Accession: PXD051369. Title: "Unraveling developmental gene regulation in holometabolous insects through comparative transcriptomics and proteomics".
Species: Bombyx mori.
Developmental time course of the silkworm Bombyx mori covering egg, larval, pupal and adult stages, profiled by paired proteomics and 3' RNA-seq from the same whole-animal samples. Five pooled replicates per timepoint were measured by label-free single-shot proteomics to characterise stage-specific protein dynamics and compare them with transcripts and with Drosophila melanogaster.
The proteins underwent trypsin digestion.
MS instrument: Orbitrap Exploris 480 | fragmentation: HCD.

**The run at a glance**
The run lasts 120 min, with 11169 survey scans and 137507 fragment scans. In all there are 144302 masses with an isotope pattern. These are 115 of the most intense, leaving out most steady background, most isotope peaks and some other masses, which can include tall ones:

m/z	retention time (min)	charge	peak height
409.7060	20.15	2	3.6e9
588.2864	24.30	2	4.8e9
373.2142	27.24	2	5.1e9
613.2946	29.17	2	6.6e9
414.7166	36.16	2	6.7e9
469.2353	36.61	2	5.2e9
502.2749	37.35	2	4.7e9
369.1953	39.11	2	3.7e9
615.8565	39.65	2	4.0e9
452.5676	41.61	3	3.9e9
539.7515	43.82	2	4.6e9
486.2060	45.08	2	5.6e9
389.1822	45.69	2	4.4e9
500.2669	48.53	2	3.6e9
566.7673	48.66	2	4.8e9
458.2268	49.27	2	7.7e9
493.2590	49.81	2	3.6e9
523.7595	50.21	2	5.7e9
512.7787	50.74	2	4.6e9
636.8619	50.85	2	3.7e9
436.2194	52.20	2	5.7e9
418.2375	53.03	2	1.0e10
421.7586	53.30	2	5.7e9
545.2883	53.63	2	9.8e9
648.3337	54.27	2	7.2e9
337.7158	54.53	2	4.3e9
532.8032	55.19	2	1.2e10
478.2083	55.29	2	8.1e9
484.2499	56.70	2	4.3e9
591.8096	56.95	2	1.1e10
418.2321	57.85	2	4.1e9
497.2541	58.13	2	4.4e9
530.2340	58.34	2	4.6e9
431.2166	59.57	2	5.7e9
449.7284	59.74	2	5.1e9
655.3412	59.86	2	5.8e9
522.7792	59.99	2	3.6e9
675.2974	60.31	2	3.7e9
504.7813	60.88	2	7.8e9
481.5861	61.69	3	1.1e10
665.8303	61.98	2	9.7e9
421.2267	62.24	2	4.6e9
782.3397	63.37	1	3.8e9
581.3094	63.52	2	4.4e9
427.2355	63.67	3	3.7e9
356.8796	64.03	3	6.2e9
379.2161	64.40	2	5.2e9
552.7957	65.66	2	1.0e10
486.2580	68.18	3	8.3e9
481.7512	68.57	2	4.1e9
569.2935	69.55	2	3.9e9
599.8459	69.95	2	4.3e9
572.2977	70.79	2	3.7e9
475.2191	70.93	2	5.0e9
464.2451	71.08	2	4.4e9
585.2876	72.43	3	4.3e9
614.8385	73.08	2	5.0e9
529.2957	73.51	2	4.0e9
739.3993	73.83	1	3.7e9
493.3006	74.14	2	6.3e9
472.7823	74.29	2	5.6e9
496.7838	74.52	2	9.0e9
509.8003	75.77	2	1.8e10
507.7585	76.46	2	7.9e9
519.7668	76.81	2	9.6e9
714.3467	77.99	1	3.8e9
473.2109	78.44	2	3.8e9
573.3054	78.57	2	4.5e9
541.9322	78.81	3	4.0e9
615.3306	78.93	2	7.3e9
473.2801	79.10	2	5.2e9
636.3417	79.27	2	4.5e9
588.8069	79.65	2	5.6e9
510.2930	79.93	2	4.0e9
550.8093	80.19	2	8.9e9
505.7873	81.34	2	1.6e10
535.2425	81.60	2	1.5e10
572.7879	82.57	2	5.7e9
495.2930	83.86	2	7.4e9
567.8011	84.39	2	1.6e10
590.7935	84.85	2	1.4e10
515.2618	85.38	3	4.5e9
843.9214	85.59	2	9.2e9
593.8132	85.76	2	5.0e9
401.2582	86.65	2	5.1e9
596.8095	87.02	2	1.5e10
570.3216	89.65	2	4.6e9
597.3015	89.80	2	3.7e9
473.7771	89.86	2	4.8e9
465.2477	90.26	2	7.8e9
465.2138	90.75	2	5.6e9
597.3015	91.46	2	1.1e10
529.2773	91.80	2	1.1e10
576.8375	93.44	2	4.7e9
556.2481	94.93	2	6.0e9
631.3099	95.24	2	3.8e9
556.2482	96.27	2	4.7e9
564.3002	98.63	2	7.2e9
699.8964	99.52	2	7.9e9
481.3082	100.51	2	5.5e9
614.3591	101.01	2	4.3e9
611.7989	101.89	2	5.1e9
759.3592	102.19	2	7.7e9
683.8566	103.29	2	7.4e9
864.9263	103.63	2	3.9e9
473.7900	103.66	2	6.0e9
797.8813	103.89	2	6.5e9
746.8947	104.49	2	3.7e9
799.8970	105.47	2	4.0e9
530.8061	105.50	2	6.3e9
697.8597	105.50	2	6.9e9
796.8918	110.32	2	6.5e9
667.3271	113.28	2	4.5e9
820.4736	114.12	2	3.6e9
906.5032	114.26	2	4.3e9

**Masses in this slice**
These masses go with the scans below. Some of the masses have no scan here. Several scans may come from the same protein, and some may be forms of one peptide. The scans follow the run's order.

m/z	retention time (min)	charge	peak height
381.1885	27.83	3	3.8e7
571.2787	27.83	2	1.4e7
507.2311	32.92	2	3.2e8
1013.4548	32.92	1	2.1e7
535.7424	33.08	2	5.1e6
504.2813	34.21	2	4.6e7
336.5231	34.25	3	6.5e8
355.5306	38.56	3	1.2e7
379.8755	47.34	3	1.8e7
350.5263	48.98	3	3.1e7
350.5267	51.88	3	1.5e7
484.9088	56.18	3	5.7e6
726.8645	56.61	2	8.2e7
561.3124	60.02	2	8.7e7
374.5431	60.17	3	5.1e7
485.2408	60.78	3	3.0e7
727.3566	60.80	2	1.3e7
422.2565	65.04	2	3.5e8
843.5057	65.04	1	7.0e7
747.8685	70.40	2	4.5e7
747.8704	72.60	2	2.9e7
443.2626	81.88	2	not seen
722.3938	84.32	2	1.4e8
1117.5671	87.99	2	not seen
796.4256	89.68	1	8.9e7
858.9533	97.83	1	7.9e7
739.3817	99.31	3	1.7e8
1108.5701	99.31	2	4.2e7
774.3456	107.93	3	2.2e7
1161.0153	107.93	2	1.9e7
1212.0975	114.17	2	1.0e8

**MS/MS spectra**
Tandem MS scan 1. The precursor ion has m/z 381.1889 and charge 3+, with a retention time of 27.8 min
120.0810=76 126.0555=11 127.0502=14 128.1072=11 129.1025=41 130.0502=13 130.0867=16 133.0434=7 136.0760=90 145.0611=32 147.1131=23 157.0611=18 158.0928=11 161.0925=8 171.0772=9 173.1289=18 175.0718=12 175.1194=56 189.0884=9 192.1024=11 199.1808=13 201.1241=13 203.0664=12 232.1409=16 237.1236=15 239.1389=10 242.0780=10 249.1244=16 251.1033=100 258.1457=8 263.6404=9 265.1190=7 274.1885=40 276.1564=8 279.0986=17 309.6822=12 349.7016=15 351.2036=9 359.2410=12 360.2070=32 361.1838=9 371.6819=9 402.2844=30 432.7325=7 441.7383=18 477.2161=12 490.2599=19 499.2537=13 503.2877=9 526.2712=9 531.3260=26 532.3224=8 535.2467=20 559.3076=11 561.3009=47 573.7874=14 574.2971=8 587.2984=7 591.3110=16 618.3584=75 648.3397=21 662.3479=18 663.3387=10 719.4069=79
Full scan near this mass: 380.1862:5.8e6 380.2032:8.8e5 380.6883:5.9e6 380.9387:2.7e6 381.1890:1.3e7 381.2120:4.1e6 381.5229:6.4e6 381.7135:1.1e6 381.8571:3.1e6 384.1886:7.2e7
ID: GSDYTSEVRK - secure
Protein: Enoyl reductase (ER) domain-containing protein (100101183, A0A8R2C9J6)
Ion assignments:
* 136.0760 = immonium Y
* 719.4069 = y6
* 618.3584 = y5
* 129.1025 = y1-H2O
* 145.0611 = b2
* 360.2070 = y6²⁺
* 402.2844 = y3
* 531.3260 = y4
* 147.1131 = y1
* 441.7383 = y7²⁺
* 130.0867 = y1-NH3
* 127.0502 = b2-H2O
* 499.2537 = y8²⁺
* 309.6822 = y5²⁺
* 242.0780 = b3-H2O
* 351.2036 = y6-H2O²⁺
* 432.7325 = y7-H2O²⁺

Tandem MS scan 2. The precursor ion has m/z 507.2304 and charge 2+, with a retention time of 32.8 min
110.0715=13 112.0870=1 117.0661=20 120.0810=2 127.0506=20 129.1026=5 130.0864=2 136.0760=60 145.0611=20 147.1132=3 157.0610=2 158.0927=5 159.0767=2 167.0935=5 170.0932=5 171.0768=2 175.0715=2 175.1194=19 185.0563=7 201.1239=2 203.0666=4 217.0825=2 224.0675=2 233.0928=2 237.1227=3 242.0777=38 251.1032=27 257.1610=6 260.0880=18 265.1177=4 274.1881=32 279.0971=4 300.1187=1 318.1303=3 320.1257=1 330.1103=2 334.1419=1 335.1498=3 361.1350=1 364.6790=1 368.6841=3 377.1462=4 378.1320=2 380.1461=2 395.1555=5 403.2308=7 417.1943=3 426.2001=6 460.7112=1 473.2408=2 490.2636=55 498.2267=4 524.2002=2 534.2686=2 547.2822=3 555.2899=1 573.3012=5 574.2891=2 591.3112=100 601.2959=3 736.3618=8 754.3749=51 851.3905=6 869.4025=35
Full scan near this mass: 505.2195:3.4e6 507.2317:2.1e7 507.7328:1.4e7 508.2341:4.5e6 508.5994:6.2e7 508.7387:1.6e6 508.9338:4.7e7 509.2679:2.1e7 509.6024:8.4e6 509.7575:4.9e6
Against scan 1, the neutral mass is about 128.10 Da lighter. Shared peaks include that scan's b2. Shifted by that mass: scan 1's y3 to 274.1881 (y2 here), y4 to 403.2308 (y3 here), y5 to 490.2636 (y4 here), y6 to 591.3112 (y5 here).
ID: GSDYTSEVR - secure
Protein: Enoyl reductase (ER) domain-containing protein (100101183, A0A8R2C9J6)
Ion assignments:
* 591.3112 = y5
* 136.0760 = immonium Y
* 490.2636 = y4
* 754.3749 = y6
* 242.0777 = b3-H2O
* 869.4025 = y7
* 274.1881 = y2
* 251.1032 = DY-CO internal
* 145.0611 = b2
* 127.0506 = b2-H2O
* 117.0661 = a2
* 175.1194 = y1
* 260.0880 = b3
* 736.3618 = y6-H2O
* 403.2308 = y3
* 185.0563 = SD-H2O internal
* 426.2001 = y7-H2O²⁺
* 257.1610 = y2-NH3
* 851.3905 = y7-H2O
* 573.3012 = y5-H2O
* 158.0927 = y1-NH3
* 203.0666 = SD internal
* 279.0971 = DY internal
* 498.2267 = parent-H2O²⁺
* 265.1177 = YT internal
* 237.1227 = y4-NH3²⁺
* 368.6841 = y6-H2O²⁺
* 318.1303 = TSE internal
* 574.2891 = y5-NH3
* 380.1461 = DYT internal
* 473.2408 = y4-NH3
* 217.0825 = SE internal
* 175.0715 = SD-CO internal
* 524.2002 = b5
* 300.1187 = TSE-H2O internal
* 112.0870 = immonium R-NH3

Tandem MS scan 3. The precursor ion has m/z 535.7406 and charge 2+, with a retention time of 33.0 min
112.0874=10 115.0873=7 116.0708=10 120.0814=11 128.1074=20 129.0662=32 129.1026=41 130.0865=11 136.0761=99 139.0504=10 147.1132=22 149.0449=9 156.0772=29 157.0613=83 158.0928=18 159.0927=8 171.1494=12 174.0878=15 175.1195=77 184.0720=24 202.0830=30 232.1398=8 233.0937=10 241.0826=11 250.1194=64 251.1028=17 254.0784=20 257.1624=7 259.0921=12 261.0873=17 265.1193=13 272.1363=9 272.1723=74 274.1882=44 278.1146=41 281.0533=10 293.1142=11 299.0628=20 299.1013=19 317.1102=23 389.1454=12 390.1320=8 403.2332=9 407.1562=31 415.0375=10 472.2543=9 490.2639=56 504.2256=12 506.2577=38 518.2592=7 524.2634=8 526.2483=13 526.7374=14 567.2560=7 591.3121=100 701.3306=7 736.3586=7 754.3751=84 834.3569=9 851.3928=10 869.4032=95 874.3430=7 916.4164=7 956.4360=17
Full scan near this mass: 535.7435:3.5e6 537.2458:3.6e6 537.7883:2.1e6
Against scan 2, the neutral mass is about 57.02 Da heavier. Recurring here: scan 2's y1, y2, y3, y4, y5, y6 and y7. Moved by the same mass: that scan's b2 to 202.0830, b3 to 317.1102.
ID: (cam)-GSDYTSEVR - probable
Protein: Enoyl reductase (ER) domain-containing protein (100101183, A0A8R2C9J6)
Ion assignments:
* 591.3121 = y5
* 136.0761 = immonium Y
* 869.4032 = y7
* 754.3751 = y6
* 175.1195 = y1
* 490.2639 = y4
* 274.1882 = y2
* 202.0830 = b2
* 184.0720 = b2-H2O
* 317.1102 = b3
* 299.1013 = b3-H2O
* 158.0928 = y1-NH3
* 956.4360 = y8
* 174.0878 = a2
* 526.7374 = parent-H2O²⁺
* 265.1193 = YT internal
* 851.3928 = y7-H2O
* 112.0874 = immonium R-NH3
* 472.2543 = y4-H2O
* 403.2332 = y3
* 736.3586 = y6-H2O
* 257.1624 = y2-NH3

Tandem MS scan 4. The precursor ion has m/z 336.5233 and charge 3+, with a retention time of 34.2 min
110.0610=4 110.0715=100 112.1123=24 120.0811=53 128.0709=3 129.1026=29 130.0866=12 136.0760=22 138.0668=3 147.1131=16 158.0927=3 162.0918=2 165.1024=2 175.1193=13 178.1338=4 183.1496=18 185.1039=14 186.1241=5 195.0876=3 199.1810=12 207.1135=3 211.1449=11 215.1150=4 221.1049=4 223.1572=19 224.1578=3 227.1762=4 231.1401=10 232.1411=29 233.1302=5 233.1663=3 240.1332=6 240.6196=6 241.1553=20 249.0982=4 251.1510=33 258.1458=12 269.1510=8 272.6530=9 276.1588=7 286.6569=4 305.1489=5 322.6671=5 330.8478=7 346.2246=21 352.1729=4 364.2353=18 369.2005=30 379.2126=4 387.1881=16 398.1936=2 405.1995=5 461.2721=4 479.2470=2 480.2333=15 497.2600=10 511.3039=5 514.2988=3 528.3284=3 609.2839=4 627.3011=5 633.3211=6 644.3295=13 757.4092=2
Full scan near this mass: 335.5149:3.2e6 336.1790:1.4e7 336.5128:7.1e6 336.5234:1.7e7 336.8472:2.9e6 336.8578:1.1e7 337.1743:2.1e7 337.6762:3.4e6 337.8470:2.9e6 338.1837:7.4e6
ID: HLLFQHGR - secure
Protein: Enoyl reductase (ER) domain-containing protein (100101183, A0A8R2C9J6)
Ion assignments:
* 110.0715 = immonium H
* 120.0811 = immonium F
* 251.1510 = b2
* 369.2005 = y3
* 232.1411 = y2
* 346.2246 = b3-H2O
* 223.1572 = a2
* 364.2353 = b3
* 480.2333 = y4-NH3
* 185.1039 = y3²⁺
* 175.1193 = y1
* 644.3295 = y5
* 199.1810 = LL-CO internal
* 497.2600 = y4
* 330.8478 = parent-NH3³⁺
* 240.6196 = y4-NH3²⁺
* 511.3039 = b4
* 627.3011 = y5-NH3
* 322.6671 = y5²⁺
* 352.1729 = y3-NH3
* 227.1762 = LL internal
* 379.2126 = y6²⁺
* 215.1150 = y2-NH3
* 158.0927 = y1-NH3
* 224.1578 = a2+i
* 195.0876 = HG internal
* 757.4092 = y6
* 479.2470 = y4-H2O

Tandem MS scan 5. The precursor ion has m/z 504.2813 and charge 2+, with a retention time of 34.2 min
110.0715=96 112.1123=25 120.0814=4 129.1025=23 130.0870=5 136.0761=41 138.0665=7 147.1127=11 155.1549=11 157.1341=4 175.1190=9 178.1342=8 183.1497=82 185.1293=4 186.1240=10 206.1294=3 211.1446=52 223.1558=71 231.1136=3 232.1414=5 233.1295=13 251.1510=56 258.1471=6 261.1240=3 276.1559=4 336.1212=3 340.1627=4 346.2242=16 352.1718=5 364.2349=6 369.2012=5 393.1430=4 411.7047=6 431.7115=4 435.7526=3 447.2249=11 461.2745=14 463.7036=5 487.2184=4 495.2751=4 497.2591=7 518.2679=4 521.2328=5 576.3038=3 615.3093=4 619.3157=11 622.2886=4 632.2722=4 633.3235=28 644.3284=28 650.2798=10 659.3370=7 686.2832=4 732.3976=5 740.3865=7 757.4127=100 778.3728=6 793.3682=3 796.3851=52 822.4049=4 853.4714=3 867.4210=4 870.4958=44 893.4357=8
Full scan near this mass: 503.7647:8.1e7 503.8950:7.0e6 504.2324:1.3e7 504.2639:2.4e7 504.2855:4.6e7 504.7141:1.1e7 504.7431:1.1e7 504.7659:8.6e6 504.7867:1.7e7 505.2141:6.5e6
Same neutral mass as scan 4, at another charge and at about the same time. Recurring here: that scan's b2, b3, y1, y2, y3, y4, y5 and y6.
ID: HLLFQHGR - secure
Protein: Enoyl reductase (ER) domain-containing protein (100101183, A0A8R2C9J6)
Ion assignments:
* 757.4127 = y6
* 110.0715 = immonium H
* 223.1558 = a2
* 251.1510 = b2
* 870.4958 = y7
* 644.3284 = y5
* 346.2242 = b3-H2O
* 175.1190 = y1
* 740.3865 = y6-NH3
* 497.2591 = y4
* 364.2349 = b3
* 369.2012 = y3
* 352.1718 = y3-NH3
* 232.1414 = y2
* 120.0814 = immonium F
* 495.2751 = parent-H2O²⁺
* 853.4714 = y7-NH3
* 435.7526 = y7²⁺

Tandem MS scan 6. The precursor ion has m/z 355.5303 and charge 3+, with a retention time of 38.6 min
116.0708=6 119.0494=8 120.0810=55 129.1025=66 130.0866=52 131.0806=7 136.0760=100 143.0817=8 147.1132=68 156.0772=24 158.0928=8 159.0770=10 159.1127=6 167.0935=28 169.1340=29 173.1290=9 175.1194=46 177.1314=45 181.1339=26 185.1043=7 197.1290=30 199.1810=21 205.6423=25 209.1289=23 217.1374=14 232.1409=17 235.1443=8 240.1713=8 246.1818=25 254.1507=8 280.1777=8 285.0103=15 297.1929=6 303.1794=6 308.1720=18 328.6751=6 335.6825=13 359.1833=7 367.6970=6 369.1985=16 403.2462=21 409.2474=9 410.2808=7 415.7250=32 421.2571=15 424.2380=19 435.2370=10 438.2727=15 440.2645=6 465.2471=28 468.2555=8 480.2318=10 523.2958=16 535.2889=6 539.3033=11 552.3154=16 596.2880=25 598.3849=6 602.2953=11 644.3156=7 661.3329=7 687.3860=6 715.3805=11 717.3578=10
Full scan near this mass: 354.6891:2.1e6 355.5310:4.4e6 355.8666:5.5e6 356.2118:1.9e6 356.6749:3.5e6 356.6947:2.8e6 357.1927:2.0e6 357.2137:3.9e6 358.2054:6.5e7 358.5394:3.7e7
ID: H(cam)LLFQHGR - outside chance / (cam)-HLLFQHGR - outside chance
The fragments leave the site open.
Protein: Enoyl reductase (ER) domain-containing protein (100101183, A0A8R2C9J6), if the peptide is right
Ion assignments for the leading candidate:
* 120.0810 = immonium F
* 175.1194 = y1
* 167.0935 = a1
* 403.2462 = b3-H2O
* 308.1720 = b2
* 232.1409 = y2
* 369.1985 = y3
* 421.2571 = b3
* 480.2318 = y4-NH3
* 280.1777 = a2
* 158.0928 = y1-NH3
* 185.1043 = y3²⁺

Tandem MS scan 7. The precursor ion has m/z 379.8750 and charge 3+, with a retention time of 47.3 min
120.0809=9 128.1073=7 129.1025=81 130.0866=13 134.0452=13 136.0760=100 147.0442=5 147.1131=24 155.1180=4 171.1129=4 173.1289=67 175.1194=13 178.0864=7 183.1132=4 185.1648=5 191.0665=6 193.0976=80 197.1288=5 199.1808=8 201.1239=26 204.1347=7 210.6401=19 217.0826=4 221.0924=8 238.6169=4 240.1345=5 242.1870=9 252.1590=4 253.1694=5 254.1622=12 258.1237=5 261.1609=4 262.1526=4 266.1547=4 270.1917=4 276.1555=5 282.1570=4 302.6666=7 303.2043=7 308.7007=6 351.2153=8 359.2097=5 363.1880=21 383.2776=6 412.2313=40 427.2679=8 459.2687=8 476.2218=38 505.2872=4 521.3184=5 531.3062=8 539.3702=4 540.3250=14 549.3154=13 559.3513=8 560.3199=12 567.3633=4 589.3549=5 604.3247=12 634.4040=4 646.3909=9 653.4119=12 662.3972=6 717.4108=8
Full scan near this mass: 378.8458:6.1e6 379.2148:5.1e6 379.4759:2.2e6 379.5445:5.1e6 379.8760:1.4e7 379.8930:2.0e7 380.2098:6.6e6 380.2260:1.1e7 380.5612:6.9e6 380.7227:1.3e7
ID: GYSLLKPM(ox)GR - secure
Protein: Enoyl reductase (ER) domain-containing protein (100101183, A0A8R2C9J6)
Ion assignments:
* 136.0760 = immonium Y
* 193.0976 = a2
* 412.2313 = y4-CH4SO
* 540.3250 = y5-CH4SO
* 175.1194 = y1
* 653.4119 = y6-CH4SO
* 604.3247 = y5
* 459.2687 = y8²⁺
* 717.4108 = y6
* 427.2679 = y8-CH4SO²⁺
* 221.0924 = b2
* 302.6666 = y5²⁺
* 662.3972 = b6
* 359.2097 = y6²⁺
* 238.6169 = y4²⁺

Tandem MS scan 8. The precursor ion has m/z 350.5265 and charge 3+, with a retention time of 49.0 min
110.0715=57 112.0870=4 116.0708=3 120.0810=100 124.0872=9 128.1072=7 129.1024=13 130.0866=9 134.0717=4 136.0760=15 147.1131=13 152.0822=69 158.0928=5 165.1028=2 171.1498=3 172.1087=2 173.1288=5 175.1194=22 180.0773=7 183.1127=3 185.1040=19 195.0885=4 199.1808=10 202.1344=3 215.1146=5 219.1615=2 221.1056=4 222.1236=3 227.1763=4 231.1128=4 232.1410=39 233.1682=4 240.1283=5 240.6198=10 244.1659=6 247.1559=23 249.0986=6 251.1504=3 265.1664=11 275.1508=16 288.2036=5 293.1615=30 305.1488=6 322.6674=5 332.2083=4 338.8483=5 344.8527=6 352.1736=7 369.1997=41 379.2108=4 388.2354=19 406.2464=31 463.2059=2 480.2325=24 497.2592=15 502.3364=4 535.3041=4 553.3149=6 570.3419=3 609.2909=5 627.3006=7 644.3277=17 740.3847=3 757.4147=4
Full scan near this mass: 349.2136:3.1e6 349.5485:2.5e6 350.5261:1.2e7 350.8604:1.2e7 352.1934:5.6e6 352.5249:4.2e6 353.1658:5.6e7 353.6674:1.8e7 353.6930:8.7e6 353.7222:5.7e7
Compared with scan 4, the neutral mass is about 42.01 Da heavier. The peaks in common include that scan's y2, y3, y3²⁺, y4, y5, y5²⁺, y6 and y6²⁺. Moved by the same mass: that scan's b2 to 293.1615, b3 to 406.2464, b4 to 553.3149.
ID: (ac)-HLLFQHGR - probable
Protein: Enoyl reductase (ER) domain-containing protein (100101183, A0A8R2C9J6)
Ion assignments:
* 120.0810 = immonium F
* 152.0822 = a1
* 110.0715 = immonium H
* 369.1997 = y3
* 232.1410 = y2
* 406.2464 = b3
* 293.1615 = b2
* 480.2325 = y4-NH3
* 175.1194 = y1
* 388.2354 = b3-H2O
* 185.1040 = y3²⁺
* 644.3277 = y5
* 275.1508 = b2-H2O
* 497.2592 = y4
* 265.1664 = a2
* 199.1808 = LL-CO internal
* 240.6198 = y4-NH3²⁺
* 180.0773 = b1
* 627.3006 = y5-NH3
* 352.1736 = y3-NH3
* 553.3149 = b4
* 344.8527 = parent-NH3³⁺
* 158.0928 = y1-NH3
* 322.6674 = y5²⁺
* 215.1146 = y2-NH3
* 379.2108 = y6²⁺
* 757.4147 = y6
* 227.1763 = LL internal
* 535.3041 = b4-H2O
* 112.0870 = immonium R-NH3
* 195.0885 = HG internal
* 740.3847 = y6-NH3

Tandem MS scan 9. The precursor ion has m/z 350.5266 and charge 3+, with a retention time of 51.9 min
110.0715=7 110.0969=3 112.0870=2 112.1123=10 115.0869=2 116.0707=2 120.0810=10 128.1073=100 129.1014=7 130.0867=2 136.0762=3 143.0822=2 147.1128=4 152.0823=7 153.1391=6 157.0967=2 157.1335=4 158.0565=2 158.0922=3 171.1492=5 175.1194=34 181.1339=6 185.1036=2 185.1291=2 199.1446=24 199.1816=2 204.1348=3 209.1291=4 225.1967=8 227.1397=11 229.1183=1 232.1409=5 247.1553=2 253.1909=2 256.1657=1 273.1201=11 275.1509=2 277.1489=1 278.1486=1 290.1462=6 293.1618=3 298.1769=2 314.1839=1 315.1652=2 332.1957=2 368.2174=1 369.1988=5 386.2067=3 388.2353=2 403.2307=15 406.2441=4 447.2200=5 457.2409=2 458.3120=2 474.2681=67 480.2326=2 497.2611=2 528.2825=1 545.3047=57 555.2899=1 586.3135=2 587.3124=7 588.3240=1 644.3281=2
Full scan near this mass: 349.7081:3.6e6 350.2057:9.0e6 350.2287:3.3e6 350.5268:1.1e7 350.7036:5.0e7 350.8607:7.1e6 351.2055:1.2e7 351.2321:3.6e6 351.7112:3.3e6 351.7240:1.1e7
The same precursor as scan 8, but 3 min later. Shared peaks include scan 8's b2, b3, y1, y2, y3, y3²⁺, y4 and y5.
ID: (ac)-HLLFQHGR - probable
Protein: Enoyl reductase (ER) domain-containing protein (100101183, A0A8R2C9J6)
Ion assignments:
* 175.1194 = y1
* 120.0810 = immonium F
* 152.0823 = a1
* 110.0715 = immonium H
* 232.1409 = y2
* 369.1988 = y3
* 406.2441 = b3
* 158.0922 = y1-NH3
* 293.1618 = b2
* 480.2326 = y4-NH3
* 388.2353 = b3-H2O
* 644.3281 = y5
* 112.0870 = immonium R-NH3
* 275.1509 = b2-H2O
* 185.1036 = y3²⁺
* 497.2611 = y4

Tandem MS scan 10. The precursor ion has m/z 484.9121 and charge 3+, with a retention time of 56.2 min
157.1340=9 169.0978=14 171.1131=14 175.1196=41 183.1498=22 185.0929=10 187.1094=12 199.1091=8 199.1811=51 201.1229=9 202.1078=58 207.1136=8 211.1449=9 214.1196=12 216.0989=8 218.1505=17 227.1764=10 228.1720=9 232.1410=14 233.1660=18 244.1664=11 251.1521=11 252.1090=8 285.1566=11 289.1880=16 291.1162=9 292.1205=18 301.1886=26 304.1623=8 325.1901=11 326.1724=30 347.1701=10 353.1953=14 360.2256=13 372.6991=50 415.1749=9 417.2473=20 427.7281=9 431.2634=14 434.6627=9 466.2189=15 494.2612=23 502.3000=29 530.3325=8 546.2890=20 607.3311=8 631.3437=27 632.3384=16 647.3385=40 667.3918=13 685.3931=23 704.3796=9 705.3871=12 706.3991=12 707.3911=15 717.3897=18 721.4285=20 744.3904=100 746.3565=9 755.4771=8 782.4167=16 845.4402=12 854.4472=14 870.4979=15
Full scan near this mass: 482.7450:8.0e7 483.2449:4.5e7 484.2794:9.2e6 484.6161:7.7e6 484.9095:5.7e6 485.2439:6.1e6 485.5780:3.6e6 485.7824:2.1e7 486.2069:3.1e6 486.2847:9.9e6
ID: TNNNNIDHLLER - probable
Protein: Enoyl reductase (ER) domain-containing protein (100101183, A0A8R2C9J6)
Ion assignments:
* 175.1196 = y1
* 417.2473 = y3
* 782.4167 = y6
* 667.3918 = y5
* 325.1901 = y5-H2O²⁺
* 216.0989 = b2
* 530.3325 = y4
* 304.1623 = y2

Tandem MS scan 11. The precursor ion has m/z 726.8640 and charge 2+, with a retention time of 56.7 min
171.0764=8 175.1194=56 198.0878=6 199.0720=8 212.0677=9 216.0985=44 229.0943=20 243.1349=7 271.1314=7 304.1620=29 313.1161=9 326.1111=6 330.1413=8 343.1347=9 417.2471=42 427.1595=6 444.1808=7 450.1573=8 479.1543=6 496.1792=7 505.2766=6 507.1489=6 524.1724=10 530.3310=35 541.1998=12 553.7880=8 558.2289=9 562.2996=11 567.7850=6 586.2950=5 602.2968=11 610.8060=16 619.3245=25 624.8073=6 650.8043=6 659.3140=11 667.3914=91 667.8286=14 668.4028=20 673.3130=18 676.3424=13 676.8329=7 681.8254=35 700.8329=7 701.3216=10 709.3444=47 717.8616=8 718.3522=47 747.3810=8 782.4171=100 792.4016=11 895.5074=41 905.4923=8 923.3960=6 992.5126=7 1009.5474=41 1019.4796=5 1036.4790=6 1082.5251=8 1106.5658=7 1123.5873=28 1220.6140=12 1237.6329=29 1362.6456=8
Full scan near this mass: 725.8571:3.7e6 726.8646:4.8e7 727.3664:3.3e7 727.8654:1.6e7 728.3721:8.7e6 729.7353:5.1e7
The same neutral mass as scan 10, at another charge. The peaks in common include that scan's b2, y1, y2, y3, y4, y5 and y6.
ID: TNNNNIDHLLER - secure
Protein: Enoyl reductase (ER) domain-containing protein (100101183, A0A8R2C9J6)
Ion assignments:
* 782.4171 = y6
* 667.3914 = y5
* 175.1194 = y1
* 718.3522 = parent-NH3²⁺
* 216.0985 = b2
* 417.2471 = y3
* 895.5074 = y7
* 1009.5474 = y8
* 530.3310 = y4
* 304.1620 = y2
* 1237.6329 = y10
* 1123.5873 = y9
* 619.3245 = y10²⁺
* 229.0943 = NN internal
* 610.8060 = y10-NH3²⁺
* 667.8286 = y11-NH3²⁺
* 676.3424 = y11²⁺
* 541.1998 = b5-NH3
* 1220.6140 = y10-NH3
* 562.2996 = y9²⁺
* 343.1347 = NNN internal
* 558.2289 = b5
* 313.1161 = b3-NH3
* 330.1413 = b3
* 199.0720 = b2-NH3
* 717.8616 = parent-H2O²⁺
* 553.7880 = y9-NH3²⁺
* 444.1808 = b4
* 992.5126 = y8-NH3
* 243.1349 = LE internal
* 1106.5658 = y9-NH3
* 923.3960 = b8
* 198.0878 = b2-H2O
* 427.1595 = b4-NH3
* 505.2766 = y8²⁺
* 1036.4790 = b9

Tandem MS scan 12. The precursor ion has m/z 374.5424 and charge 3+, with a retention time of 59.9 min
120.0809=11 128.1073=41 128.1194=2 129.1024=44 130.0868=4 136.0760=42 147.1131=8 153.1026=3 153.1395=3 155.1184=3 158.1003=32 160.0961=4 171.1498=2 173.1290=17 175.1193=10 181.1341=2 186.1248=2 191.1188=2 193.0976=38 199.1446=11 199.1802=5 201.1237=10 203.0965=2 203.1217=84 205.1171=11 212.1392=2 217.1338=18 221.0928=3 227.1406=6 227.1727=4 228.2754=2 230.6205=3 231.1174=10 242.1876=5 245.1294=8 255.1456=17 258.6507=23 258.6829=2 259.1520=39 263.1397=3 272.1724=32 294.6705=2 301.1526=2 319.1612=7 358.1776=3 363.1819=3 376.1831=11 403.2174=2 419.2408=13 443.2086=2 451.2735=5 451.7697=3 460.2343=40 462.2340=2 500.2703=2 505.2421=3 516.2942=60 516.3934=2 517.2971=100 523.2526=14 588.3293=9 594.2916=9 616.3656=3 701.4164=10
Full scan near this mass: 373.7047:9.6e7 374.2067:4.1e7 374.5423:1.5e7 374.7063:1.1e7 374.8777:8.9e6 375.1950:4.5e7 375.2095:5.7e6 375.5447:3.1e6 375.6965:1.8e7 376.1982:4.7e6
Compared with scan 7, this peptide measures about 16.00 Da lighter. Recurring here: scan 7's b2 and y1. Moved by the same mass, divided by the ion's charge: scan 7's y4²⁺ to 230.6205, y5 to 588.3293, y5²⁺ to 294.6705, y6 to 701.4164, y8²⁺ to 451.2735.
ID: GYSLLKPMGR - secure
Protein: Enoyl reductase (ER) domain-containing protein (100101183, A0A8R2C9J6)
Ion assignments:
* 136.0760 = immonium Y
* 460.2343 = y4
* 193.0976 = a2
* 272.1724 = y7³⁺
* 175.1193 = y1
* 701.4164 = y6
* 588.3293 = y5
* 451.2735 = y8²⁺
* 221.0928 = b2
* 230.6205 = y4²⁺
* 363.1819 = y3
* 294.6705 = y5²⁺
* 443.2086 = y4-NH3

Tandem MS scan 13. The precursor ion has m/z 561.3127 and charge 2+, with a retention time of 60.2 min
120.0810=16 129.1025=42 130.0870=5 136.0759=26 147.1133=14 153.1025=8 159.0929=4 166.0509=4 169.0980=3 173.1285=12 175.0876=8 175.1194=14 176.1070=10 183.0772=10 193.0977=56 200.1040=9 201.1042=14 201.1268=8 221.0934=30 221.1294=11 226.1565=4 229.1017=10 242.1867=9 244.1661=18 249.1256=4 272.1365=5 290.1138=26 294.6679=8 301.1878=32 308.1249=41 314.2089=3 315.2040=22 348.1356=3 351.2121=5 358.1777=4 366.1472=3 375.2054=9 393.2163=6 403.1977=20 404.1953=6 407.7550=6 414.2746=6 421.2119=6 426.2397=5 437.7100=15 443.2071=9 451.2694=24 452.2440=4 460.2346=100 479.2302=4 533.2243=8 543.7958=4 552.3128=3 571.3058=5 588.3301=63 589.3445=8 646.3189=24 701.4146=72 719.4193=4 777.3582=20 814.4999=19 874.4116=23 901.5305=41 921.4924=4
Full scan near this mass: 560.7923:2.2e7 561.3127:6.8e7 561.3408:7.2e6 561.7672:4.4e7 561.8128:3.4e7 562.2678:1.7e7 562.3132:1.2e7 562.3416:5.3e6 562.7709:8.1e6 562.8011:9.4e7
Same neutral mass as scan 12, in a different charge state and at about the same time. The peaks in common include scan 12's b2, y1, y4, y5, y5²⁺, y6 and y8²⁺.
ID: GYSLLKPMGR - secure
Protein: Enoyl reductase (ER) domain-containing protein (100101183, A0A8R2C9J6)
Ion assignments:
* 460.2346 = y4
* 701.4146 = y6
* 588.3301 = y5
* 193.0977 = a2
* 308.1249 = b3
* 901.5305 = y8
* 221.0934 = b2
* 290.1138 = b3-H2O
* 136.0759 = immonium Y
* 451.2694 = y8²⁺
* 403.1977 = b4-H2O
* 814.4999 = y7
* 201.1042 = PM-CO internal
* 175.1194 = y1
* 229.1017 = PM internal
* 443.2071 = y4-NH3
* 242.1867 = LK internal
* 294.6679 = y5²⁺
* 393.2163 = a4
* 421.2119 = b4
* 407.7550 = y7²⁺
* 351.2121 = y6²⁺
* 571.3058 = y5-NH3
* 226.1565 = KP internal
* 314.2089 = SLL internal

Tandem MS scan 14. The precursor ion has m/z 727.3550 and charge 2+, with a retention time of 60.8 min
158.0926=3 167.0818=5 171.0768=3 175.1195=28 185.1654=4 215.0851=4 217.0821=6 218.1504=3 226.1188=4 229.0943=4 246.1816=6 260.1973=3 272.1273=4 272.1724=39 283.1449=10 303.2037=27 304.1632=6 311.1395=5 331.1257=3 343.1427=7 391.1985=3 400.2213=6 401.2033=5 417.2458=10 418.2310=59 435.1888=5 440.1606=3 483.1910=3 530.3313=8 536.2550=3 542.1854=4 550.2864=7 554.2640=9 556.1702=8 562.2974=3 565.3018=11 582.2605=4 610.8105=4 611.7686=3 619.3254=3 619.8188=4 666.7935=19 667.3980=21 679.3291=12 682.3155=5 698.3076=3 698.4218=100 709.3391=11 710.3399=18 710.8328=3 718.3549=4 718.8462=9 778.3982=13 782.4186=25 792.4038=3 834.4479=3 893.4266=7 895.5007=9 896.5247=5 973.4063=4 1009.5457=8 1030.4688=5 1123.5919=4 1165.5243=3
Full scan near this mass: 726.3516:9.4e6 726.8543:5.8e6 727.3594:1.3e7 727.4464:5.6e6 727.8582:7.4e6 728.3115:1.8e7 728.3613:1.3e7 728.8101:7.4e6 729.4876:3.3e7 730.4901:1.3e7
Compared with scan 10, this peptide measures about 0.98 Da heavier. Shared peaks include scan 10's y1, y2, y3, y4, y5 and y6. Shifted by that mass: scan 10's b2 to 217.0821.
ID: TN(deam)NNNIDHLLER - probable
Protein: Enoyl reductase (ER) domain-containing protein (100101183, A0A8R2C9J6)
Ion assignments:
* 175.1195 = y1
* 782.4186 = y6
* 667.3980 = y5
* 417.2458 = y3
* 718.8462 = parent-NH3²⁺
* 895.5007 = y7
* 1009.5457 = y8
* 530.3313 = y4
* 400.2213 = y3-NH3
* 217.0821 = b2
* 304.1632 = y2
* 1123.5919 = y9
* 542.1854 = b5-NH3
* 610.8105 = y10-NH3²⁺
* 718.3549 = parent-H2O²⁺
* 619.3254 = y10²⁺
* 331.1257 = b3
* 158.0926 = y1-NH3
* 562.2974 = y9²⁺

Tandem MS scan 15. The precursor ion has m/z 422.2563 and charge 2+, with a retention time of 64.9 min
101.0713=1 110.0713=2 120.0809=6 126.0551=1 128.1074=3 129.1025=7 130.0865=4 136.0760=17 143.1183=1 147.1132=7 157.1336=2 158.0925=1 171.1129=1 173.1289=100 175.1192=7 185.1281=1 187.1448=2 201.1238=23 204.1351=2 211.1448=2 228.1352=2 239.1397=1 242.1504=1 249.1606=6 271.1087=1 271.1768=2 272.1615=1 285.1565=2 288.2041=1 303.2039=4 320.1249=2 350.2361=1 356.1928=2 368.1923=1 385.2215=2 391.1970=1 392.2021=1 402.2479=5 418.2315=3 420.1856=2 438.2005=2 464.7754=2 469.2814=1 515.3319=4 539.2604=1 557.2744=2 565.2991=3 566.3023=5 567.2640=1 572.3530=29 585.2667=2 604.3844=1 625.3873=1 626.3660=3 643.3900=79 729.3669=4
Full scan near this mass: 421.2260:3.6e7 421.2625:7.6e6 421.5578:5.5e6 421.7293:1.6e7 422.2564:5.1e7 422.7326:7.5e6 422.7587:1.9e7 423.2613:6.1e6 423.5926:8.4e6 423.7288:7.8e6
ID: SLAGLNLR - secure
Protein: Enoyl reductase (ER) domain-containing protein (100101183, A0A8R2C9J6)
Ion assignments:
* 173.1289 = a2
* 643.3900 = y6
* 572.3530 = y5
* 201.1238 = b2
* 175.1192 = y1
* 402.2479 = y3
* 515.3319 = y4
* 626.3660 = y6-NH3
* 385.2215 = y3-NH3
* 356.1928 = AGLN internal
* 228.1352 = LN internal
* 157.1336 = LA-CO internal
* 285.1565 = GLN internal
* 271.1768 = y2-NH3
* 288.2041 = y2
* 242.1504 = LAG internal
* 272.1615 = b3
* 185.1281 = LA internal
* 158.0925 = y1-NH3
* 143.1183 = GL-CO internal
* 171.1129 = GL internal

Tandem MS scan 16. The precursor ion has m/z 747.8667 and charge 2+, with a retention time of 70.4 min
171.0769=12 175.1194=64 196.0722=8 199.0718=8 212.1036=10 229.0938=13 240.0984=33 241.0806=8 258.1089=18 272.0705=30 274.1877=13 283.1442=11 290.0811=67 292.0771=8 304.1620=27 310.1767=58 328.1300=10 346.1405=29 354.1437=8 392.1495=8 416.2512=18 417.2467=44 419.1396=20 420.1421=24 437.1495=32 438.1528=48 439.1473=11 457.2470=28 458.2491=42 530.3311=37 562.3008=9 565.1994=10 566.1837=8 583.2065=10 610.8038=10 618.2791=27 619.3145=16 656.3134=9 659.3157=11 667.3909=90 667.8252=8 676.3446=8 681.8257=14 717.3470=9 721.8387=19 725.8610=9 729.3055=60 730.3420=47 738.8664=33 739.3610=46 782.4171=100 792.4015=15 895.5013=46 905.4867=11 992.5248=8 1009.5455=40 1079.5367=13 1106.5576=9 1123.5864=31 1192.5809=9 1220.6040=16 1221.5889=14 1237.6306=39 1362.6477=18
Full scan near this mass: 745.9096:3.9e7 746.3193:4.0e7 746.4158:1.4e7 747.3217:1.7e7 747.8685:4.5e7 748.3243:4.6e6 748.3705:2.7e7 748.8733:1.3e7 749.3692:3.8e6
Relative to scan 10, this peptide measures about 42.00 Da heavier. Recurring here: that scan's y1, y2, y3, y4, y5 and y6. Shifted by that mass: scan 10's b2 to 258.1089.
ID: (ac)-TNNNNIDHLLER - favoured
Protein: Enoyl reductase (ER) domain-containing protein (100101183, A0A8R2C9J6), if the peptide is right
Ion assignments:
* 782.4171 = y6
* 667.3909 = y5
* 175.1194 = y1
* 739.3610 = parent-NH3²⁺
* 895.5013 = y7
* 417.2467 = y3
* 1009.5455 = y8
* 1237.6306 = y10
* 530.3311 = y4
* 240.0984 = b2-H2O
* 738.8664 = parent-H2O²⁺
* 1123.5864 = y9
* 304.1620 = y2
* 258.1089 = b2
* 1220.6040 = y10-NH3
* 619.3145 = y10²⁺
* 229.0938 = NN internal
* 610.8038 = y10-NH3²⁺
* 583.2065 = b5-NH3
* 562.3008 = y9²⁺
* 1106.5576 = y9-NH3
* 667.8252 = y11-NH3²⁺
* 992.5248 = y8-NH3
* 676.3446 = y11²⁺
* 354.1437 = b3-H2O
* 241.0806 = b2-NH3

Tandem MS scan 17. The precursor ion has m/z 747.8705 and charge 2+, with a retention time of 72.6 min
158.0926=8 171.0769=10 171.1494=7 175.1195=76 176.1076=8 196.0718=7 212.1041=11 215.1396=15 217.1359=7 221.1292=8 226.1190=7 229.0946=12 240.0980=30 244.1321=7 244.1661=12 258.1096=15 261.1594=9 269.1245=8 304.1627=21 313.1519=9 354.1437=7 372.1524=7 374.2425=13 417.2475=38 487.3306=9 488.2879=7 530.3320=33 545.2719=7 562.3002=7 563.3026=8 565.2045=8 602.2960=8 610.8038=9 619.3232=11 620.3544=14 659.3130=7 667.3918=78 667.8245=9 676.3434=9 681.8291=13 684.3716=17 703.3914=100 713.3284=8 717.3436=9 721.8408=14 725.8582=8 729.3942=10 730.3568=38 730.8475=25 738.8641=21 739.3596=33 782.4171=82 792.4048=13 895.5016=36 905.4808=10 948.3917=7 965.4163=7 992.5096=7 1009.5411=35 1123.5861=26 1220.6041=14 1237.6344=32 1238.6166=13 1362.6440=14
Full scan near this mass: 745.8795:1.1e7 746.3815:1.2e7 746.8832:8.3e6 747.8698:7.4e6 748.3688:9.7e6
Against scan 10, the neutral mass is about 42.01 Da heavier. The peaks in common include that scan's y1, y2, y3, y4, y5 and y6. Moved by the same mass: that scan's b2 to 258.1096.
ID: (ac)-TNNNNIDHLLER - probable
Protein: Enoyl reductase (ER) domain-containing protein (100101183, A0A8R2C9J6)
Ion assignments:
* 782.4171 = y6
* 667.3918 = y5
* 175.1195 = y1
* 417.2475 = y3
* 895.5016 = y7
* 1009.5411 = y8
* 530.3320 = y4
* 739.3596 = parent-NH3²⁺
* 1237.6344 = y10
* 240.0980 = b2-H2O
* 1123.5861 = y9
* 304.1627 = y2
* 738.8641 = parent-H2O²⁺
* 258.1096 = b2
* 1220.6041 = y10-NH3
* 229.0946 = NN internal
* 619.3232 = y10²⁺
* 610.8038 = y10-NH3²⁺
* 667.8245 = y11-NH3²⁺
* 676.3434 = y11²⁺
* 158.0926 = y1-NH3
* 713.3284 = b6
* 562.3002 = y9²⁺
* 992.5096 = y8-NH3
* 372.1524 = b3
* 965.4163 = b8
* 948.3917 = b8-NH3
* 354.1437 = b3-H2O

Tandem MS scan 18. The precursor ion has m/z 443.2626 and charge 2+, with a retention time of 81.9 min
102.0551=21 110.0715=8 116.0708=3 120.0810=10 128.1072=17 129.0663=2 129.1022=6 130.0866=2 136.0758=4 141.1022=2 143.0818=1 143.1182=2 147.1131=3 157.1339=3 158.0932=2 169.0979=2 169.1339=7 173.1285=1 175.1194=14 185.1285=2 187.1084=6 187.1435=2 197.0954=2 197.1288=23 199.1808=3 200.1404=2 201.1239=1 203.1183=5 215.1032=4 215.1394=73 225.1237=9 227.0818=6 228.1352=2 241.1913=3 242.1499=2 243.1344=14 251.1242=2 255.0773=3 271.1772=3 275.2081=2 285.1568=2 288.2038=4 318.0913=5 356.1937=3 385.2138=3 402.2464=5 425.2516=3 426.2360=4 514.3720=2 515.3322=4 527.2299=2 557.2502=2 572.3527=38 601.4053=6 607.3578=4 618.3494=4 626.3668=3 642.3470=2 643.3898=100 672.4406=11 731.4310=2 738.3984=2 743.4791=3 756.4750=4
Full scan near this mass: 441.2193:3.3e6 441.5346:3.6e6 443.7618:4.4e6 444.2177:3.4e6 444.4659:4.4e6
Relative to scan 15, the neutral mass is about 42.01 Da heavier. The peaks in common include scan 15's y1, y2, y3, y4, y5 and y6. Shifted by that mass: scan 15's b2 to 243.1344.
ID: (ac)-SLAGLNLR - probable
Protein: Enoyl reductase (ER) domain-containing protein (100101183, A0A8R2C9J6)
Ion assignments:
* 643.3898 = y6
* 215.1394 = a2
* 572.3527 = y5
* 102.0551 = a1
* 243.1344 = b2
* 175.1194 = y1
* 225.1237 = b2-H2O
* 402.2464 = y3
* 515.3322 = y4
* 288.2038 = y2
* 756.4750 = y7
* 271.1772 = y2-NH3
* 626.3668 = y6-NH3
* 356.1937 = AGLN internal
* 157.1339 = LA-CO internal
* 185.1285 = LA internal
* 228.1352 = LN internal
* 129.0663 = AG internal
* 158.0932 = y1-NH3
* 285.1568 = GLN internal
* 242.1499 = LAG internal
* 200.1404 = LN-CO internal

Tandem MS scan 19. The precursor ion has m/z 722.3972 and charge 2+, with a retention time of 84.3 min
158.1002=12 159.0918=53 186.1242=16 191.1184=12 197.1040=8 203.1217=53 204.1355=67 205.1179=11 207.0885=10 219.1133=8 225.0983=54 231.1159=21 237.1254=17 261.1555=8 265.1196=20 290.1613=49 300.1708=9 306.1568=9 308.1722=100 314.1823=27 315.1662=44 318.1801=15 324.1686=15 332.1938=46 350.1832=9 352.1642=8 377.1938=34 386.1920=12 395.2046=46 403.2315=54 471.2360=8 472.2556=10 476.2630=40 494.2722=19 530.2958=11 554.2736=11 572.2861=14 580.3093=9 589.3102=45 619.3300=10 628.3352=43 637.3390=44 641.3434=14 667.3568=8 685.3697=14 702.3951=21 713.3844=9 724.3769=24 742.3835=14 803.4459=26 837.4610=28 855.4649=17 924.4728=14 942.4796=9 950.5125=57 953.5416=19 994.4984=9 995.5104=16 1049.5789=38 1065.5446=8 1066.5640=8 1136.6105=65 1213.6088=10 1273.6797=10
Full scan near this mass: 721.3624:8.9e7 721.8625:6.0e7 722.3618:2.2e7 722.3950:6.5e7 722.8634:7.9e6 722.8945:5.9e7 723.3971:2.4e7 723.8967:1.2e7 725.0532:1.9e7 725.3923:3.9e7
ID: AVHSVFTLWAQGK - probable
Protein: Enoyl reductase (ER) domain-containing protein (100101183, A0A8R2C9J6)
Ion assignments:
* 308.1722 = b3
* 204.1355 = y2
* 1136.6105 = y10
* 950.5125 = y8
* 403.2315 = y4
* 225.0983 = HS internal
* 159.0918 = immonium W
* 290.1613 = b3-H2O
* 395.2046 = b4
* 332.1938 = y3
* 589.3102 = y5
* 315.1662 = y3-NH3
* 637.3390 = y11²⁺
* 628.3352 = y11-H2O²⁺
* 476.2630 = b5-H2O
* 1049.5789 = y9
* 377.1938 = b4-H2O
* 837.4610 = b8-H2O
* 314.1823 = y3-H2O
* 803.4459 = y7
* 724.3769 = b7-H2O
* 702.3951 = y6
* 494.2722 = b5
* 855.4649 = b8
* 186.1242 = y2-H2O
* 324.1686 = VHS internal
* 742.3835 = b7
* 641.3434 = b6
* 572.2861 = y5-NH3
* 685.3697 = y6-NH3
* 207.0885 = HS-H2O internal
* 472.2556 = TLWA internal
* 1273.6797 = y11
* 300.1708 = LW internal
* 306.1568 = VHS-H2O internal
* 713.3844 = parent-H2O²⁺
* 471.2360 = HSVF internal
* 197.1040 = HS-CO internal

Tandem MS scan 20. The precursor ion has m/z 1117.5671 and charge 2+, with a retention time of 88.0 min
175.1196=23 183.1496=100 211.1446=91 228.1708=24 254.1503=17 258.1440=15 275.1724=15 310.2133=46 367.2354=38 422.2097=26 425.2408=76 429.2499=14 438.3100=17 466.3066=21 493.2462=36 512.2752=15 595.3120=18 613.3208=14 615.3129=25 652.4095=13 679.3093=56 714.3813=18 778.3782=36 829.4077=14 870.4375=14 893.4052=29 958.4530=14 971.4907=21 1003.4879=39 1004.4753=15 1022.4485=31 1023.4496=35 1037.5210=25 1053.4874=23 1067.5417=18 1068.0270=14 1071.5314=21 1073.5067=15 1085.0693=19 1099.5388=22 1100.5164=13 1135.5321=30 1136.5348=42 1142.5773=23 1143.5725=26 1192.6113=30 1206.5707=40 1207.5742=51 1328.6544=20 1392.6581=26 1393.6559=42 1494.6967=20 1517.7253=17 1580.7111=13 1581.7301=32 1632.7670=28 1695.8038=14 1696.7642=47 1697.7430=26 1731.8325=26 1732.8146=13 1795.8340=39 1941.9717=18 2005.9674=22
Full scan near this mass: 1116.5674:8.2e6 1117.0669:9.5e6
ID: VKPIVDSTWALEDVGEAM(ox)QK via the M+2 peak - secure
Protein: Enoyl reductase (ER) domain-containing protein (100101183, A0A8R2C9J6)
Ion assignments:
* 211.1446 = b2-NH3
* 425.2408 = PIVD internal
* 679.3093 = y6
* 1207.5742 = y11+i
* 310.2133 = PIV internal
* 1393.6559 = y12+i
* 1136.5348 = y10+i
* 1206.5707 = y11
* 778.3782 = y7
* 493.2462 = y4
* 1023.4496 = y9+i
* 1022.4485 = y9
* 1135.5321 = y10
* 893.4052 = y8
* 422.2097 = y3
* 1392.6581 = y12
* 1143.5725 = y11-CH4SO+i
* 615.3129 = y6-CH4SO
* 228.1708 = b2
* 1142.5773 = y11-CH4SO
* 1071.5314 = y10-CH4SO
* 1328.6544 = y12-CH4SO
* 714.3813 = y7-CH4SO
* 438.3100 = b4
* 275.1724 = y2
* 512.2752 = PIVDS internal
* 258.1440 = y2-NH3
* 829.4077 = y8-CH4SO
* 958.4530 = y9-CH4SO
* 613.3208 = PIVDST internal
* 429.2499 = y4-CH4SO
* 652.4095 = b6

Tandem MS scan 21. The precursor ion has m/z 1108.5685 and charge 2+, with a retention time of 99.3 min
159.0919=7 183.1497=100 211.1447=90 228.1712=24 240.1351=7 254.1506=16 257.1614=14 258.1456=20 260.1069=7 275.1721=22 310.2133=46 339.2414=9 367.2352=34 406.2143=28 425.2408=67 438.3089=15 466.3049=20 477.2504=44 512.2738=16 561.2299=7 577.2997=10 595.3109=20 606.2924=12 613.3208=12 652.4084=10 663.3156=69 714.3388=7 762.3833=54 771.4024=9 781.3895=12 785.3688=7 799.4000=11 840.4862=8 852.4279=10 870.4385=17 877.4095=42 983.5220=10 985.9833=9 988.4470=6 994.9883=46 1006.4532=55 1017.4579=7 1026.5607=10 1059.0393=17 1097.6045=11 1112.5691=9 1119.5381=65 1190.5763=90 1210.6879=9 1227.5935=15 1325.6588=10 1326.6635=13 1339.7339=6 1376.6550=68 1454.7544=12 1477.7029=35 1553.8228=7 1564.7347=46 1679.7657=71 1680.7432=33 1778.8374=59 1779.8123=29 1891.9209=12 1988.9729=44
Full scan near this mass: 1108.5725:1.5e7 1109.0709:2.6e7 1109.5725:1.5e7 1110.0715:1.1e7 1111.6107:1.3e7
ID: VKPIVDSTWALEDVGEAMQK - secure
Protein: Enoyl reductase (ER) domain-containing protein (100101183, A0A8R2C9J6)
Ion assignments:
* 211.1447 = b2-NH3
* 1190.5763 = y11
* 1679.7657 = y15
* 663.3156 = y6
* 1376.6550 = y12
* 425.2408 = PIVD internal
* 1119.5381 = y10
* 1778.8374 = y16
* 1006.4532 = y9
* 762.3833 = y7
* 1564.7347 = y14
* 310.2133 = PIV internal
* 994.9883 = y18²⁺
* 1988.9729 = y18
* 477.2504 = y4
* 877.4095 = y8
* 1477.7029 = y13
* 406.2143 = y3
* 228.1712 = b2
* 275.1721 = y2
* 258.1456 = y2-NH3
* 1059.0393 = y19²⁺
* 512.2738 = PIVDS internal
* 438.3089 = b4
* 257.1614 = y2-H2O
* 613.3208 = PIVDST internal
* 606.2924 = y5
* 1891.9209 = y17
* 1454.7544 = b13
* 1097.6045 = b10
* 1026.5607 = b9
* 652.4084 = b6
* 339.2414 = KPI internal
* 1210.6879 = b11
* 985.9833 = y18-H2O²⁺
* 840.4862 = b8
* 260.1069 = MQ internal
* 159.0919 = immonium W
* 1553.8228 = b14
* 1339.7339 = b12
* 988.4470 = y9-H2O

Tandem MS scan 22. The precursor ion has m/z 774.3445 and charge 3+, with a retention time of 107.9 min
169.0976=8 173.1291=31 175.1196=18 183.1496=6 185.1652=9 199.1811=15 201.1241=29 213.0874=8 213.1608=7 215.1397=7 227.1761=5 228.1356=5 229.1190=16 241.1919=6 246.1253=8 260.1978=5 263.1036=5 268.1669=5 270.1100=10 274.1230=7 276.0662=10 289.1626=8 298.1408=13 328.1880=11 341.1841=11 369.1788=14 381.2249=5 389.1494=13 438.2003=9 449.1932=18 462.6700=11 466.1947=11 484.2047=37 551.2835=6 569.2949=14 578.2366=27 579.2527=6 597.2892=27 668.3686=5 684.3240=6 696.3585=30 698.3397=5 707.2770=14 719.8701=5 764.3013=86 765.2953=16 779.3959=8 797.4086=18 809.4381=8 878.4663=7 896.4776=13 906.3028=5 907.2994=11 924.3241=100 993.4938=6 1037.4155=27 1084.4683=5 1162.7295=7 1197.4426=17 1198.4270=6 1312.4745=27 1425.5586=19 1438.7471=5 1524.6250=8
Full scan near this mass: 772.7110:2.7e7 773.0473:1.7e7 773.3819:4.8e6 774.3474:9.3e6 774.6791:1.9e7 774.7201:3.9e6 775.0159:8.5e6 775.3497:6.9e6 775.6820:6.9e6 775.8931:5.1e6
ID: VTPDGVDIVLDC(cam)LC(cam)GEEC(cam)NR - secure
Protein: Enoyl reductase (ER) domain-containing protein (100101183, A0A8R2C9J6)
Ion assignments:
* 924.3241 = y7
* 764.3013 = y6
* 484.2047 = PDGVD internal
* 173.1291 = a2
* 201.1241 = b2
* 1312.4745 = y10
* 578.2366 = y4
* 597.2892 = PDGVDI internal
* 1037.4155 = y8
* 1425.5586 = y11
* 797.4086 = b8
* 449.1932 = y3
* 175.1196 = y1
* 1197.4426 = y9
* 229.1190 = DI internal
* 569.2949 = b6
* 707.2770 = y5
* 369.1788 = PDGV internal
* 896.4776 = b9
* 389.1494 = LDC(cam) internal
* 907.2994 = y7-NH3
* 462.6700 = y7²⁺
* 328.1880 = VDI internal
* 276.0662 = DC(cam) internal
* 270.1100 = PDG internal
* 185.1652 = IV-CO internal
* 246.1253 = C(cam)L-CO internal
* 289.1626 = y2
* 779.3959 = b8-H2O
* 1524.6250 = y12
* 213.0874 = PD internal
* 878.4663 = b9-H2O
* 274.1230 = C(cam)L internal
* 213.1608 = IV internal
* 684.3240 = b7
* 551.2835 = b6-H2O

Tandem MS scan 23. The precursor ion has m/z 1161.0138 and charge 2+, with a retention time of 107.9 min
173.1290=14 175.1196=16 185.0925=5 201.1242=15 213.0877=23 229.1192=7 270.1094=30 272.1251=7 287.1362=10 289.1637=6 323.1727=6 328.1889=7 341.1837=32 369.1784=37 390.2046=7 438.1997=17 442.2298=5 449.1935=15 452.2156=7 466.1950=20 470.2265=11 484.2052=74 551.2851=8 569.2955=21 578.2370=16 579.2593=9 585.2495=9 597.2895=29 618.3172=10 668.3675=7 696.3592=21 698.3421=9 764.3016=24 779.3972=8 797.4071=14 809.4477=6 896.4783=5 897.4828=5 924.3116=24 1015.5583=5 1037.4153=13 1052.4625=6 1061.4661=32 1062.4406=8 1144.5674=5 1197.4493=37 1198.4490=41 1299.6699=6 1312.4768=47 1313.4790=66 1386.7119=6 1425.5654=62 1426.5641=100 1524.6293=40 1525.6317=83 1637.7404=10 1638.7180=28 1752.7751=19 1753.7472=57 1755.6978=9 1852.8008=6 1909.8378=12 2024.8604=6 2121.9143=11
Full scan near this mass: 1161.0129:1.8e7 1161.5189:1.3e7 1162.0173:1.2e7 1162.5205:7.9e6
The same neutral mass as scan 22, at another charge and at about the same time. Recurring here: that scan's y3, y4, y6, y8, y9, y10, y11 and y12.
ID: VTPDGVDIVLDC(cam)LC(cam)GEEC(cam)NR - secure
Protein: Enoyl reductase (ER) domain-containing protein (100101183, A0A8R2C9J6)
Ion assignments:
* 1426.5641 = y11+i
* 484.2052 = PDGVD internal
* 1313.4790 = y10+i
* 1425.5654 = y11
* 1312.4768 = y10
* 1198.4490 = y9+i
* 1524.6293 = y12
* 369.1784 = PDGV internal
* 1197.4493 = y9
* 270.1094 = PDG internal
* 597.2895 = PDGVDI internal
* 764.3016 = y6
* 569.2955 = b6
* 578.2370 = y4
* 175.1196 = y1
* 201.1242 = b2
* 449.1935 = y3
* 173.1290 = a2
* 797.4071 = b8
* 1037.4153 = y8
* 470.2265 = b5
* 551.2851 = b6-H2O
* 779.3972 = b8-H2O
* 272.1251 = DGV internal
* 328.1889 = VDI internal
* 452.2156 = b5-H2O
* 289.1637 = y2
* 896.4783 = b9
* 897.4828 = b9+i
* 442.2298 = a5

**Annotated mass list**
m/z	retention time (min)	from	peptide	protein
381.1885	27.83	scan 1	GSDYTSEVRK	Enoyl reductase (ER) domain-containing protein (A0A8R2C9J6)
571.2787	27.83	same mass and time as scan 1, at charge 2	GSDYTSEVRK	Enoyl reductase (ER) domain-containing protein (A0A8R2C9J6)
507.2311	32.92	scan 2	GSDYTSEVR	Enoyl reductase (ER) domain-containing protein (A0A8R2C9J6)
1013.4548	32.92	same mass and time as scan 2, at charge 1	GSDYTSEVR	Enoyl reductase (ER) domain-containing protein (A0A8R2C9J6)
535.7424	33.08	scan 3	(cam)-GSDYTSEVR	Enoyl reductase (ER) domain-containing protein (A0A8R2C9J6)
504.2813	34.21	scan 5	HLLFQHGR	Enoyl reductase (ER) domain-containing protein (A0A8R2C9J6)
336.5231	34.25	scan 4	HLLFQHGR	Enoyl reductase (ER) domain-containing protein (A0A8R2C9J6)
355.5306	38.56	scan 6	H(cam)LLFQHGR (only a guess)	Enoyl reductase (ER) domain-containing protein (A0A8R2C9J6), if the peptide is right
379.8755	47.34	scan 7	GYSLLKPM(ox)GR	Enoyl reductase (ER) domain-containing protein (A0A8R2C9J6)
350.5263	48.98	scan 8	(ac)-HLLFQHGR	Enoyl reductase (ER) domain-containing protein (A0A8R2C9J6)
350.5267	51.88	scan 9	(ac)-HLLFQHGR	Enoyl reductase (ER) domain-containing protein (A0A8R2C9J6)
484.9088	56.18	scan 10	TNNNNIDHLLER	Enoyl reductase (ER) domain-containing protein (A0A8R2C9J6)
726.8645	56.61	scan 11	TNNNNIDHLLER	Enoyl reductase (ER) domain-containing protein (A0A8R2C9J6)
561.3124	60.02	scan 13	GYSLLKPMGR	Enoyl reductase (ER) domain-containing protein (A0A8R2C9J6)
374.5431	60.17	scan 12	GYSLLKPMGR	Enoyl reductase (ER) domain-containing protein (A0A8R2C9J6)
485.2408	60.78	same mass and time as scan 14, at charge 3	TN(deam)NNNIDHLLER	Enoyl reductase (ER) domain-containing protein (A0A8R2C9J6)
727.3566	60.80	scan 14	TN(deam)NNNIDHLLER	Enoyl reductase (ER) domain-containing protein (A0A8R2C9J6)
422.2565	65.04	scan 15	SLAGLNLR	Enoyl reductase (ER) domain-containing protein (A0A8R2C9J6)
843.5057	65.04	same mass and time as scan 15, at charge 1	SLAGLNLR	Enoyl reductase (ER) domain-containing protein (A0A8R2C9J6)
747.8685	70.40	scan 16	(ac)-TNNNNIDHLLER (uncertain)	Enoyl reductase (ER) domain-containing protein (A0A8R2C9J6), if the peptide is right
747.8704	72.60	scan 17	(ac)-TNNNNIDHLLER	Enoyl reductase (ER) domain-containing protein (A0A8R2C9J6)
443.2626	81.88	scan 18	(ac)-SLAGLNLR	Enoyl reductase (ER) domain-containing protein (A0A8R2C9J6)
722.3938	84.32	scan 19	AVHSVFTLWAQGK	Enoyl reductase (ER) domain-containing protein (A0A8R2C9J6)
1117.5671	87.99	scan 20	VKPIVDSTWALEDVGEAM(ox)QK via the M+2 peak	Enoyl reductase (ER) domain-containing protein (A0A8R2C9J6)
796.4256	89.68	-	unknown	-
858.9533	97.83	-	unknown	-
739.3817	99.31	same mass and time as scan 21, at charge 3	VKPIVDSTWALEDVGEAMQK	Enoyl reductase (ER) domain-containing protein (A0A8R2C9J6)
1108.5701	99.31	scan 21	VKPIVDSTWALEDVGEAMQK	Enoyl reductase (ER) domain-containing protein (A0A8R2C9J6)
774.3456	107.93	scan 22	VTPDGVDIVLDC(cam)LC(cam)GEEC(cam)NR	Enoyl reductase (ER) domain-containing protein (A0A8R2C9J6)
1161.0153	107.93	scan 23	VTPDGVDIVLDC(cam)LC(cam)GEEC(cam)NR	Enoyl reductase (ER) domain-containing protein (A0A8R2C9J6)
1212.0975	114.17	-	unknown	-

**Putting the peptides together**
- Scans 1, 2, 3, 4, 5, 7, 8, 9, 10, 11, 12, 13, 14, 15, 17, 18, 19, 20, 21, 22 and 23: 9 peptides of Enoyl reductase (ER) domain-containing protein (100101183, A0A8R2C9J6). These scans cover residues 229-280, 321-336 and 343-375 of its 460 residues. Scans 6 and 16 may belong here too.